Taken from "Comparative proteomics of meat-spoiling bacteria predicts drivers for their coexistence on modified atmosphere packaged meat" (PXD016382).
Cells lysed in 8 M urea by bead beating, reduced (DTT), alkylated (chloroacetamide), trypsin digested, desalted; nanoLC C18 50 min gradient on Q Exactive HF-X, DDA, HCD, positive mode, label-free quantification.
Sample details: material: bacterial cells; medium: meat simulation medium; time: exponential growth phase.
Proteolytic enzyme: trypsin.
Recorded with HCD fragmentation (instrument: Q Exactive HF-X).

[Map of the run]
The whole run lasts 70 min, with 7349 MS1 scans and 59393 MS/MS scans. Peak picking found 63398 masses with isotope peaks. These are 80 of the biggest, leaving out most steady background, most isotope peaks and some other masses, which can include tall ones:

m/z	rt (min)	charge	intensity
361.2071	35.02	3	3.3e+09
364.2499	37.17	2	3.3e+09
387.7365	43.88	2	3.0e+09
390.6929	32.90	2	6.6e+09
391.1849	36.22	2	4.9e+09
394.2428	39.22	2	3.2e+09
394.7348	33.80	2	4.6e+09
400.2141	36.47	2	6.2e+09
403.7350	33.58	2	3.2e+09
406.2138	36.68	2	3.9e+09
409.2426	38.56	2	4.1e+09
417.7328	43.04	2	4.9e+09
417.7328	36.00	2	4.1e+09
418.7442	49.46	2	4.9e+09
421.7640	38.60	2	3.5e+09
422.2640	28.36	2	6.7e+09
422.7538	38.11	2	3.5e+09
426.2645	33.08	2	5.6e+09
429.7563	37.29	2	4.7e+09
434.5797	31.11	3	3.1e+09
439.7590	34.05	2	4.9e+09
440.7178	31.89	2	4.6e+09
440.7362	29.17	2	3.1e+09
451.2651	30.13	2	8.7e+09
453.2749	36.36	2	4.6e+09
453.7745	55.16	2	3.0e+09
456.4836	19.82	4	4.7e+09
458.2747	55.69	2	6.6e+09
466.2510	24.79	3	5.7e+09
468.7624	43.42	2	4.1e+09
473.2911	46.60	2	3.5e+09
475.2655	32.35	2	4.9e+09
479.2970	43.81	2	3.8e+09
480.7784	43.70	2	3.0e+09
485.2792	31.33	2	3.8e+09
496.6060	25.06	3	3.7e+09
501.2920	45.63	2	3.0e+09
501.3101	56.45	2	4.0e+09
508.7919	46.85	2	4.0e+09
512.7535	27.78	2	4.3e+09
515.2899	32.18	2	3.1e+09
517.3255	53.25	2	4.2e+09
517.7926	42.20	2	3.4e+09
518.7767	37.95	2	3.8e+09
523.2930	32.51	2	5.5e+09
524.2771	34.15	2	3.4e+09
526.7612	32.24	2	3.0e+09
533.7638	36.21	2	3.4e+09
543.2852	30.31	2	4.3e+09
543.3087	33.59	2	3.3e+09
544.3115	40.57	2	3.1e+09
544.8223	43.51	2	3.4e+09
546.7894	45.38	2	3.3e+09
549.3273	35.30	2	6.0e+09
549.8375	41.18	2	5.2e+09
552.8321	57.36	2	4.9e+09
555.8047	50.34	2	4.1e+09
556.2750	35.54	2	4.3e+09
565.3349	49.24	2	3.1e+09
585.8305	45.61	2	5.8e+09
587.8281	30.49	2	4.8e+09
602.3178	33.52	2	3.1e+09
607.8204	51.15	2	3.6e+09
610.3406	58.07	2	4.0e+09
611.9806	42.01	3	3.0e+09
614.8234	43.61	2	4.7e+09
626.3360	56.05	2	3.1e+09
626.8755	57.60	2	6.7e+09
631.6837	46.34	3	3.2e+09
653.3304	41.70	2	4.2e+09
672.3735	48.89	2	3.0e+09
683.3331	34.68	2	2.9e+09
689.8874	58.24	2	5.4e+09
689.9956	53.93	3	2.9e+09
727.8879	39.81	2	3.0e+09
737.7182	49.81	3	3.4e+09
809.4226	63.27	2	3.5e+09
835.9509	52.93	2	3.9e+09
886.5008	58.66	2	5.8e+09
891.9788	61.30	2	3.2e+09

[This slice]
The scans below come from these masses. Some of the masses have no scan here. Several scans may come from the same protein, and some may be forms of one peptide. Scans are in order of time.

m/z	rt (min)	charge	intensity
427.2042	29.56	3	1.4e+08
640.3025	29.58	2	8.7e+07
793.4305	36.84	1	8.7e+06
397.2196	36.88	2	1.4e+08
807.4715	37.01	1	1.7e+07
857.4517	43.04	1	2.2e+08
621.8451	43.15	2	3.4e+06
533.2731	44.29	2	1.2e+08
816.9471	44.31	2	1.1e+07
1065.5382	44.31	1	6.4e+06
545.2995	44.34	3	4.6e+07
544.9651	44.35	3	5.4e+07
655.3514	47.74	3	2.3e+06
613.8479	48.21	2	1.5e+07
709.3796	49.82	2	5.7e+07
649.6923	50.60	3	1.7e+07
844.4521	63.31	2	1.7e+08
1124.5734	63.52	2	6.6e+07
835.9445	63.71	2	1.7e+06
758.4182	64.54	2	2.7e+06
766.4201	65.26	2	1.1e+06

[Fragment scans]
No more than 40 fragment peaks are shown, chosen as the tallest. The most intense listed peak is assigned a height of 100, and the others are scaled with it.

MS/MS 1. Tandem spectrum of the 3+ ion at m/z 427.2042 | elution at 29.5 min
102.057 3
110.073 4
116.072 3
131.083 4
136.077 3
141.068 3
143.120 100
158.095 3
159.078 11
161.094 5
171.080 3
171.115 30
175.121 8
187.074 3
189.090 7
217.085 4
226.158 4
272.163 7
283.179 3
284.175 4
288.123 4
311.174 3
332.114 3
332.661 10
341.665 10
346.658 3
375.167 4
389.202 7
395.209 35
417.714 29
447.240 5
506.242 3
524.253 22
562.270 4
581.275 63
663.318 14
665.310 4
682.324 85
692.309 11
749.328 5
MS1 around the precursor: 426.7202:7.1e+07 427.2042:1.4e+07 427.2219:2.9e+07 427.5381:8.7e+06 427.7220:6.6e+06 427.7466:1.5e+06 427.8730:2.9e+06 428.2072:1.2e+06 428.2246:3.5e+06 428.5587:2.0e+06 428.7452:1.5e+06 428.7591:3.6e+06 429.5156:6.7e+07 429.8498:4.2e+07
Candidates, best first:
1. TSEDAITDYHK	0.90
Fragment assignments: 102.057 immonium E; 110.073 immonium H; 136.077 immonium Y; 161.094 a2; 171.080 b2-H2O; 189.090 b2; 284.175 y2; 447.240 y3; 562.270 y4; 663.318 y5
Probable co-eluting peptide: GLTGEGYR, 2+, precursor 426.72. Ions: 171.115 b2; 175.121 y1; 272.163 b3; 395.209 y3; 524.253 y4; 581.275 y5; 682.324 y6

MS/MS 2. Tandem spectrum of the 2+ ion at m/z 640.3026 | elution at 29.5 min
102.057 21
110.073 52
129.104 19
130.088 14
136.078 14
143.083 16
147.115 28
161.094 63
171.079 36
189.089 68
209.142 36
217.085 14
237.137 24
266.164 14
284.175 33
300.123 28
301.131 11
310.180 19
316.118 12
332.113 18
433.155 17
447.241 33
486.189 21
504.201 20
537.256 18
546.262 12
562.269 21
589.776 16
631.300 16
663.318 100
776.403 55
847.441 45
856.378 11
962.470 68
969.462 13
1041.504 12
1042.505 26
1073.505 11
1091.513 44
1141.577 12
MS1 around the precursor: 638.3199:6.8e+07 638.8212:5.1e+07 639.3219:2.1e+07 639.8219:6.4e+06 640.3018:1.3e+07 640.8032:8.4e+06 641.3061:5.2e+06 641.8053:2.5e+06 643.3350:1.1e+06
The same neutral mass as scan 1, at another charge and at about the same time. Shared peaks include scan 1's b2, y2, y3, y4 and y5.
Candidates, best first:
1. TSEDAITDYHK	0.99
Fragment assignments: 102.057 immonium E; 110.073 immonium H; 129.104 y1-H2O; 130.088 y1-NH3; 136.078 immonium Y; 147.115 y1; 161.094 a2; 171.079 b2-H2O; 189.089 b2; 217.085 internal SE; 266.164 y2-H2O; 284.175 y2; 300.123 b3-H2O; 301.131 internal YH; 316.118 internal EDA; 332.113 internal SED; 447.241 y3; 486.189 b5-H2O; 504.201 b5; 537.256 y9-H2O++; 546.262 y9++; 562.269 y4; 589.776 y10++; 631.300 p-H2O++; 663.318 y5; 776.403 y6; 847.441 y7; 962.470 y8; 1073.505 y9-H2O; 1091.513 y9

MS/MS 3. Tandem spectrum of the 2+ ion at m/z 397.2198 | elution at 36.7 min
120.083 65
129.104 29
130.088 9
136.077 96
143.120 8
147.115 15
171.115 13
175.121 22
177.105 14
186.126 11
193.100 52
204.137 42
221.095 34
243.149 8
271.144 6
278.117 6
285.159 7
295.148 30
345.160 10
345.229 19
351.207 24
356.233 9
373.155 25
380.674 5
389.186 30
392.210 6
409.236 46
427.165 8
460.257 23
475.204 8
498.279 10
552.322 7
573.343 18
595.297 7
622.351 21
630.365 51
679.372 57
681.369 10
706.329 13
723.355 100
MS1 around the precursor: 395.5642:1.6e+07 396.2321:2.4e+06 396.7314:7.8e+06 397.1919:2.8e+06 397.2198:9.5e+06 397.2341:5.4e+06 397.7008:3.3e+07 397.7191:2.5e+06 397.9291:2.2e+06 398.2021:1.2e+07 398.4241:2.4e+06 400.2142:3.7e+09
Candidates, best first:
1. YGLDAVR	0.99
Fragment assignments: 136.077 immonium Y; 175.121 y1; 193.100 a2; 221.095 b2; 345.229 y3; 460.257 y4; 573.343 y5; 630.365 y6

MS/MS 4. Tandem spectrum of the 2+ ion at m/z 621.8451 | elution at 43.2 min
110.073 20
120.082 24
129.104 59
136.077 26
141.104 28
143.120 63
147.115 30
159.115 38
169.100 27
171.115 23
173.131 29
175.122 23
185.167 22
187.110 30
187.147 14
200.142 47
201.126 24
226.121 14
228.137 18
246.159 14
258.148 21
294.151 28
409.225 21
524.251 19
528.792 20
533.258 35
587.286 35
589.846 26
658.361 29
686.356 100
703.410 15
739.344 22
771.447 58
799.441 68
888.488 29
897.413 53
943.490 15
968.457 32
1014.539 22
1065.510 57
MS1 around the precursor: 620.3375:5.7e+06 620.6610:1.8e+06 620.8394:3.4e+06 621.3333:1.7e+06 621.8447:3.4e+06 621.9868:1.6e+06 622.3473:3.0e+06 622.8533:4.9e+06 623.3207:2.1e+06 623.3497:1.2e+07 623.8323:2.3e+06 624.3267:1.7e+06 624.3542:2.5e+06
Candidates, best first:
1. SVIGHGWLVM(ox)K	0.90
Fragment assignments: 110.073 immonium H; 129.104 y1-H2O; 147.115 y1; 159.115 a2; 169.100 b2-H2O; 187.110 b2; 294.151 y2; 528.792 y9++; 589.846 p-CH4SO++; 943.490 y8
Probable co-eluting peptide: RPMMAVIPAGTTNDYAR, 3+, precursor 621.98. Ions: 175.122 y1; 246.159 y2; 409.225 y3; 524.251 y4; 587.286 b5; 686.356 b6; 739.344 y6; 799.441 b7; 897.413 y8; 968.457 y9; 1065.510 y10

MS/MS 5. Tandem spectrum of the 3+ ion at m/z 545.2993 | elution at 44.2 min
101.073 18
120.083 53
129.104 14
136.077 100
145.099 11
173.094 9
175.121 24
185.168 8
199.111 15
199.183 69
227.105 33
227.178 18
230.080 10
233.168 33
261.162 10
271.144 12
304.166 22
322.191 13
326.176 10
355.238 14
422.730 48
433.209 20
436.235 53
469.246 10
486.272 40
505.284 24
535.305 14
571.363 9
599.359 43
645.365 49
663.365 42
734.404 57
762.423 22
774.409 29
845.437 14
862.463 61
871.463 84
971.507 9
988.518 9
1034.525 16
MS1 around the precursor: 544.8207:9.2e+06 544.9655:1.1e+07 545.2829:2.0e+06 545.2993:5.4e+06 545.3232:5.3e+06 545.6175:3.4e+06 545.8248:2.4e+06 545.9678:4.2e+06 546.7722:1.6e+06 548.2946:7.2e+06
Candidates, best first:
1. SKGNVIYPEVLEER as its M+1 isotope	0.99
Fragment assignments: 136.077 immonium Y; 175.121 y1; 199.111 b2-NH3; 227.105 internal PE; 271.144 internal GNV; 304.166 y2; 326.176 internal PEV; 433.209 y3; 436.235 y7++; 469.246 b5-NH3; 486.272 b5; 571.363 a6; 599.359 b6; 645.365 y5; 762.423 b7; 774.409 y6; 871.463 y7; 988.518 b9; 1034.525 y8

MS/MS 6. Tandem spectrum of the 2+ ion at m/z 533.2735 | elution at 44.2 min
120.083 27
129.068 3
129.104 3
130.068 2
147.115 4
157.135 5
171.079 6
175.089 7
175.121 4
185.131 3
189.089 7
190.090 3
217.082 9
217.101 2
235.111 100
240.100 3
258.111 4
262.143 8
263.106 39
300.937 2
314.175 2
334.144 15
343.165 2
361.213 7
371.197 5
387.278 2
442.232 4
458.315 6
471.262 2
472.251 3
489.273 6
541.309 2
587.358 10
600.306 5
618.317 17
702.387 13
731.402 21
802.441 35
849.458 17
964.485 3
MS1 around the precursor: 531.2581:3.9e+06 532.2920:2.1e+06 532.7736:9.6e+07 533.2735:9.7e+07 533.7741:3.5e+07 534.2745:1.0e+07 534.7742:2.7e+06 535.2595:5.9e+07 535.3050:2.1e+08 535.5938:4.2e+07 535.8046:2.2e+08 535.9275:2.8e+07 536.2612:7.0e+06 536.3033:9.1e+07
Candidates, best first:
1. TDFDEALVR	0.99
Fragment assignments: 120.083 immonium F; 175.121 y1; 189.089 a2; 217.082 b2; 314.175 internal EAL; 387.278 y3; 458.315 y4; 587.358 y5; 702.387 y6; 849.458 y7; 964.485 y8
Probable co-eluting peptide: DFALEQVDK, 2+, precursor 532.77. Ions: 147.115 y1; 262.143 y2; 263.106 b2; 334.144 b3; 361.213 y3; 489.273 y4; 618.317 y5; 731.402 y6; 802.441 y7

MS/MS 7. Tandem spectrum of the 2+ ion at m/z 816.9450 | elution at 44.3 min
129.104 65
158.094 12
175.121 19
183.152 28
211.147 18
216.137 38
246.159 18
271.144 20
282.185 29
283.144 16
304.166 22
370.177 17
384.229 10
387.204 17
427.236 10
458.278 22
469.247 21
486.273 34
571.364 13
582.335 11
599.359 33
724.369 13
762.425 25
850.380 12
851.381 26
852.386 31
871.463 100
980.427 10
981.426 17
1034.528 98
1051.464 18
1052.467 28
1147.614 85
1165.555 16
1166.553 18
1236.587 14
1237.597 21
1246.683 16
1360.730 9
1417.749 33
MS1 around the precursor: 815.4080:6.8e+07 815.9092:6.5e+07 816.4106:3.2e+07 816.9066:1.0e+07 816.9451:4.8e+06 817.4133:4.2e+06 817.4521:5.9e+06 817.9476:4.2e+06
Candidates, best first:
1. SKGNVIYPEVLEER	0.99
Fragment assignments: 158.094 y1-NH3; 175.121 y1; 216.137 b2; 271.144 internal GNV; 304.166 y2; 370.177 b4-NH3; 384.229 internal GNVI; 387.204 b4; 458.278 a5; 469.247 b5-NH3; 486.273 b5; 571.364 a6; 582.335 b6-NH3; 599.359 b6; 762.425 b7; 871.463 y7; 1034.528 y8; 1147.614 y9; 1246.683 y10; 1360.730 y11; 1417.749 y12

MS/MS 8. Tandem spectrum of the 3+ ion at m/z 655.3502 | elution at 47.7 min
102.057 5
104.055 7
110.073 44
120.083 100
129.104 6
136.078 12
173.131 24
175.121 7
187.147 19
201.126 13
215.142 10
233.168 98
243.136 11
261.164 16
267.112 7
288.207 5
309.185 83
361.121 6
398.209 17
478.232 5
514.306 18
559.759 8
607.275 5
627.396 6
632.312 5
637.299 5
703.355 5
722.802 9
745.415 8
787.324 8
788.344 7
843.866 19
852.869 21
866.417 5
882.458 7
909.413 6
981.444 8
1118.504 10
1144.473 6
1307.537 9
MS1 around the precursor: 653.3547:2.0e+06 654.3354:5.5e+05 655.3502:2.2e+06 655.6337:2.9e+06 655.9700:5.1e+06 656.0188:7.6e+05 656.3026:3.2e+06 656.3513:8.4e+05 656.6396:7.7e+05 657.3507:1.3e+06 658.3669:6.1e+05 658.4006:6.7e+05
Candidates, best first:
1. TVAM(ox)INKYEN(deam)GVIPELR	0.45
2. TVAM(ox)IN(deam)KYENGVIPELR	0.10
Fragment assignments (first sequence): 102.057 immonium E; 104.055 immonium M; 136.078 immonium Y; 173.131 a2; 175.121 y1; 201.126 b2; 288.207 y2; 514.306 y4; 627.396 y5; 882.458 y15++

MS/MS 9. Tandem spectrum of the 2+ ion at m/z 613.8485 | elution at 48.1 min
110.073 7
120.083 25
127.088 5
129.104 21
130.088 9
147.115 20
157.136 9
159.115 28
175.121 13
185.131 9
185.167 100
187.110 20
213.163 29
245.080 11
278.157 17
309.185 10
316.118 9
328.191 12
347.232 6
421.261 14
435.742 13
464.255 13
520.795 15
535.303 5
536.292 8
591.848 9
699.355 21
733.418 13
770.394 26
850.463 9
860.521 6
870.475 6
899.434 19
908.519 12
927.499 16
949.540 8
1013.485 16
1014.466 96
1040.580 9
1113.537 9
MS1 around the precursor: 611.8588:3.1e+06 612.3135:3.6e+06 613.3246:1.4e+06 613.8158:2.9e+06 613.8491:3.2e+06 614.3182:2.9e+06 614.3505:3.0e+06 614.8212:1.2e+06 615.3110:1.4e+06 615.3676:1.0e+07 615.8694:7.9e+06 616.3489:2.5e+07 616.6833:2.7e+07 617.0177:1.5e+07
Compared with scan 4, the neutral mass is about 15.99 Da lighter. The peaks in common include scan 4's b2 and y1. Moved by the same mass, divided by the ion's charge: that scan's y2 to 278.157, y8 to 927.499, y9++ to 520.795.
Candidates, best first:
1. SVIGHGWLVMK	0.99
Fragment assignments: 110.073 immonium H; 129.104 y1-H2O; 130.088 y1-NH3; 147.115 y1; 159.115 a2; 187.110 b2; 278.157 y2; 435.742 y7++; 464.255 y8++; 520.795 y9++; 733.418 y6; 850.463 b8; 870.475 y7; 927.499 y8; 949.540 b9; 1040.580 y9

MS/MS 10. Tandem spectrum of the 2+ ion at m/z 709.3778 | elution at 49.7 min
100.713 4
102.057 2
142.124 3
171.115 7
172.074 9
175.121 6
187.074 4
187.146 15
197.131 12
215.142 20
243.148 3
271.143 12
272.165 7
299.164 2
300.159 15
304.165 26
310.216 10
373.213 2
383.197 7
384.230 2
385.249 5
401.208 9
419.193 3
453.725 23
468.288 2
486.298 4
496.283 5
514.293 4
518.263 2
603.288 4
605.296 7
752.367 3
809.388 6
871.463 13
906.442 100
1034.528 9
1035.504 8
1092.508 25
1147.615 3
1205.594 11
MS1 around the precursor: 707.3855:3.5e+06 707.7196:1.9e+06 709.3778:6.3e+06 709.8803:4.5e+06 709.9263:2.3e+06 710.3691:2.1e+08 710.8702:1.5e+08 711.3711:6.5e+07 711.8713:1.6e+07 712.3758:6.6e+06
Relative to scan 7, the neutral mass is about 215.13 Da lighter. Shared peaks include that scan's y1, y2, y7, y8 and y9. Moved by the same mass: that scan's b4 to 172.074 (b2 here), b5 to 271.143 (b3 here), b6 to 384.230 (b4 here).
Candidates, best first:
1. GNVIYPEVLEER	0.99
Fragment assignments: 102.057 immonium E; 172.074 b2; 175.121 y1; 243.148 a3; 271.143 b3; 304.165 y2; 384.230 b4; 871.463 y7; 1034.528 y8; 1147.615 y9

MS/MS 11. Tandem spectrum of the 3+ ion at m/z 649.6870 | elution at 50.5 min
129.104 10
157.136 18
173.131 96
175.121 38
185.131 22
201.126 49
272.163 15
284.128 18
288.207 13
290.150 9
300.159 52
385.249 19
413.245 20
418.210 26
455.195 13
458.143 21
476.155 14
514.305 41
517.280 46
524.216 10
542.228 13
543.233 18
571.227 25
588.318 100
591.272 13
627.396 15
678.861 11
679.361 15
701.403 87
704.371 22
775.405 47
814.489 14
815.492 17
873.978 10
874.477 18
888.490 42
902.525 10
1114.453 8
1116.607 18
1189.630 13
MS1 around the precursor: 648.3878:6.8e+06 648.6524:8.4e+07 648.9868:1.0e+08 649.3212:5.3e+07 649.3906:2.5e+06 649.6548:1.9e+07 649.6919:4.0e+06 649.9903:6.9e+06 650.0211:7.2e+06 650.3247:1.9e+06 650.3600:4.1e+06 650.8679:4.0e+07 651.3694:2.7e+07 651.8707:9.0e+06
Candidates, best first:
1. TVAMINKYENGVIPELR	0.90
Fragment assignments: 173.131 a2; 175.121 y1; 201.126 b2; 272.163 b3; 288.207 y2; 514.305 y4; 627.396 y5; 873.978 y15++; 874.477 y15++ iso1; 1189.630 y10

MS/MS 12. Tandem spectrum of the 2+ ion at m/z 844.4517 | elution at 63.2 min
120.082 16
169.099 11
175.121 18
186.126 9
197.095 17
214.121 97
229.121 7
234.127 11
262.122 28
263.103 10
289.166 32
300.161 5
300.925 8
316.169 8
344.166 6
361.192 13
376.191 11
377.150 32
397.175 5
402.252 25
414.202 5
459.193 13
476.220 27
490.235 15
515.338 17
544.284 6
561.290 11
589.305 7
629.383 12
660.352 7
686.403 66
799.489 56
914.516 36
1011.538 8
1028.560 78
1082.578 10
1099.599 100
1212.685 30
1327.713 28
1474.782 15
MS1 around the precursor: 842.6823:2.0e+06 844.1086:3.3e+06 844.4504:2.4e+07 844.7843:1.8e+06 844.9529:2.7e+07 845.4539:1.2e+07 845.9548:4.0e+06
Candidates, best first:
1. VNFDLANDLGNLLNR	0.99
Fragment assignments: 120.082 immonium F; 175.121 y1; 186.126 a2; 197.095 b2-NH3; 214.121 b2; 229.121 internal DL; 234.127 internal NF-CO; 262.122 internal NF; 289.166 y2; 300.161 internal DLA; 344.166 b3-NH3; 361.192 b3; 376.191 internal FDL; 377.150 internal NFD; 402.252 y3; 414.202 internal DLAN; 459.193 b4-NH3; 476.220 b4; 490.235 internal NFDL; 515.338 y4; 589.305 b5; 629.383 y5; 686.403 y6; 799.489 y7; 914.516 y8; 1011.538 y9-NH3; 1028.560 y9; 1082.578 y10-NH3; 1099.599 y10; 1212.685 y11; 1327.713 y12; 1474.782 y13

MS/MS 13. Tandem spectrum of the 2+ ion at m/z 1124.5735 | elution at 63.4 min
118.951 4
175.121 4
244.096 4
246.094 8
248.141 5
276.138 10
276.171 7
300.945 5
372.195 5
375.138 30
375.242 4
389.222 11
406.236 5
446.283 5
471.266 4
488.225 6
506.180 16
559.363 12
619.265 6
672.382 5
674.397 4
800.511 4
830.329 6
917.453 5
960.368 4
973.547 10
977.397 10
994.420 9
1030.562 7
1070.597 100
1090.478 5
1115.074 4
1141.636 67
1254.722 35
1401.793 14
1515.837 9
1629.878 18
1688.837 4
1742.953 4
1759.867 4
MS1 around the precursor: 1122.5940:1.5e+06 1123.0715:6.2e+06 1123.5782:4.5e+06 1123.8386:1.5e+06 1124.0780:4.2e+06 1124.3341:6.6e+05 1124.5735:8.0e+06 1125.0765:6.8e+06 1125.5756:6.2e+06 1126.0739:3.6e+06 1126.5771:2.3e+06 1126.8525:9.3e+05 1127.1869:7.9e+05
Candidates, best first:
1. MNEMINNFIAPGLEDLAVTR	0.99
Fragment assignments: 175.121 y1; 244.096 internal NE; 246.094 b2; 276.171 y2; 375.138 b3; 375.242 y3; 488.225 internal NEMI; 506.180 b4; 559.363 y5; 619.265 b5; 674.397 y6; 830.329 b7-NH3; 973.547 y9; 977.397 b8-NH3; 994.420 b8; 1070.597 y10; 1090.478 b9-NH3; 1141.636 y11; 1254.722 y12; 1401.793 y13; 1515.837 y14; 1629.878 y15; 1742.953 y16

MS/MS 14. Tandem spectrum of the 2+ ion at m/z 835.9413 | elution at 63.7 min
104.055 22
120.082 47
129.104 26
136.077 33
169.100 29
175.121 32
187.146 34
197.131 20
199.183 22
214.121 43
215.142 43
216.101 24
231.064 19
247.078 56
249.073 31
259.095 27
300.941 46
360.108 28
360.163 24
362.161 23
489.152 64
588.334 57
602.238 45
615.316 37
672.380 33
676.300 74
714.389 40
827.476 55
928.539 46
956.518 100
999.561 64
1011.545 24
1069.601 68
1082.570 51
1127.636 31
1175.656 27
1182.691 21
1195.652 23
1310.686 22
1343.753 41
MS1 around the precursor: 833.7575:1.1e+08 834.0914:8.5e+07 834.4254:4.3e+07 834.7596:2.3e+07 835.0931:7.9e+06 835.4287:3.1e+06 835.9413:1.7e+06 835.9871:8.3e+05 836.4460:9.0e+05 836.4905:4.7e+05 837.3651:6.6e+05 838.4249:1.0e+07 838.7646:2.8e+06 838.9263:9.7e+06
Candidates, best first:
1. VNFDLANDLGN(-nh3)LLNR	0.10
2. VNFDLANDLGNLLN(-nh3)R	0.10
3. VNFDLAN(-nh3)DLGNLLNR	0.10
Fragment assignments (first sequence): 120.082 immonium F; 175.121 y1; 214.121 b2; 1082.570 y10; 1195.652 y11; 1310.686 y12

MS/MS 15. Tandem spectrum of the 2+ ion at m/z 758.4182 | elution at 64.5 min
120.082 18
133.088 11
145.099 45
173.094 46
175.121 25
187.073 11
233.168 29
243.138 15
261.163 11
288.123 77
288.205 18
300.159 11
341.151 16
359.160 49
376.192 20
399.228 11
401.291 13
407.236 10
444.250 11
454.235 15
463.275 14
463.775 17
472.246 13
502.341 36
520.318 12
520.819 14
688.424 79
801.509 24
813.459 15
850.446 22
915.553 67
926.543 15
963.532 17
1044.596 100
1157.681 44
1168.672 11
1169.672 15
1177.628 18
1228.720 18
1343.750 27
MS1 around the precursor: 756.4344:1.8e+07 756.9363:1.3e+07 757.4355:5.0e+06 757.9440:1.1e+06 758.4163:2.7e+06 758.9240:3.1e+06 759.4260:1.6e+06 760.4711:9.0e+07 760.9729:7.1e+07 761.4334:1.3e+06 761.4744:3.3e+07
Candidates, best first:
1. TADALENIWTIIR	0.90
Fragment assignments: 145.099 a2; 173.094 b2; 175.121 y1; 187.073 internal AD; 243.138 internal LE; 288.123 b3; 288.205 y2; 300.159 internal DAL; 341.151 b4-H2O; 359.160 b4; 401.291 y3; 444.250 a5; 454.235 b5-H2O; 472.246 b5; 502.341 y4; 688.424 y5; 801.509 y6; 915.553 y7; 1044.596 y8; 1157.681 y9; 1228.720 y10; 1343.750 y11

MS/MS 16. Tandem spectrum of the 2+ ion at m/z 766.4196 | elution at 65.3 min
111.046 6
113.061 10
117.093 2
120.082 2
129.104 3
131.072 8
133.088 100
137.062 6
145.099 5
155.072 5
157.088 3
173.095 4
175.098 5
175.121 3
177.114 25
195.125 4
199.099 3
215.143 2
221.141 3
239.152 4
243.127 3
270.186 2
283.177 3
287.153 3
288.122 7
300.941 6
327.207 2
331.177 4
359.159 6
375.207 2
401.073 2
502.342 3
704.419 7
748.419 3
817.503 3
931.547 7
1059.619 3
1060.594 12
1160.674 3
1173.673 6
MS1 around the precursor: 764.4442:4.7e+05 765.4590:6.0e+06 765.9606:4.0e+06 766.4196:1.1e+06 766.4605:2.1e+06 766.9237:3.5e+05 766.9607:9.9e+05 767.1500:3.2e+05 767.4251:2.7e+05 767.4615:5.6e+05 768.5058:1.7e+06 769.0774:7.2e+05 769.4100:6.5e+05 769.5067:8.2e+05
Against scan 15, the neutral mass is about 16.00 Da heavier. Recurring here: that scan's b2, b3, b4, y1 and y4. Moved by the same mass: that scan's y5 to 704.419, y6 to 817.503, y7 to 931.547, y8 to 1060.594, y9 to 1173.673.
Candidates, best first:
1. TADALENIW(ox)TIIR	0.90
Fragment assignments: 145.099 a2; 173.095 b2; 175.121 y1; 288.122 b3; 359.159 b4; 502.342 y4; 704.419 y5; 817.503 y6; 931.547 y7; 1060.594 y8; 1173.673 y9

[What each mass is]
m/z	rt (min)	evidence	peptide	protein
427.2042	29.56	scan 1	TSEDAITDYHK	metG
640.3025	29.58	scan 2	TSEDAITDYHK	metG
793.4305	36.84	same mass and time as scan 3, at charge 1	YGLDAVR	metG
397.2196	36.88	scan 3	YGLDAVR	metG
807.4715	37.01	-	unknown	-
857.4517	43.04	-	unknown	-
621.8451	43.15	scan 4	SVIGHGWLVM(ox)K	metG
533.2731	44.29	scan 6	TDFDEALVR	metG
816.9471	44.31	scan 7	SKGNVIYPEVLEER	metG
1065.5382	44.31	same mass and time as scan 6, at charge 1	TDFDEALVR	metG
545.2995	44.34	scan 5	SKGNVIYPEVLEER as its M+1 isotope	metG
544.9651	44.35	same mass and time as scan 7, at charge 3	SKGNVIYPEVLEER	metG
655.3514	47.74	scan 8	TVAM(ox)INKYEN(deam)GVIPELR (only a guess)	metG, if the peptide is right
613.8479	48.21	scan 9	SVIGHGWLVMK	metG
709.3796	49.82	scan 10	GNVIYPEVLEER	metG
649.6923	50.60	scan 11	TVAMINKYENGVIPELR	metG
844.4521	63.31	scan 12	VNFDLANDLGNLLNR	metG
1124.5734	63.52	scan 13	MNEMINNFIAPGLEDLAVTR	metG
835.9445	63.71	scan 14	VNFDLANDLGN(-nh3)LLNR (only a guess)	metG, if the peptide is right
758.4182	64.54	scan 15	TADALENIWTIIR	metG
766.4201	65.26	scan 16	TADALENIW(ox)TIIR	metG

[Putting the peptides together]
- Scans 1, 2, 3, 4, 5, 6, 7, 9, 10, 11, 12, 13, 15 and 16: 10 peptides of Methionine--tRNA ligase (metG, A0A9Q3XSQ8). These scans cover residues 231-250, 328-338, 345-365, 389-420, 424-443 and 450-462 of its 703 residues. Scans 8 and 14 may belong here too.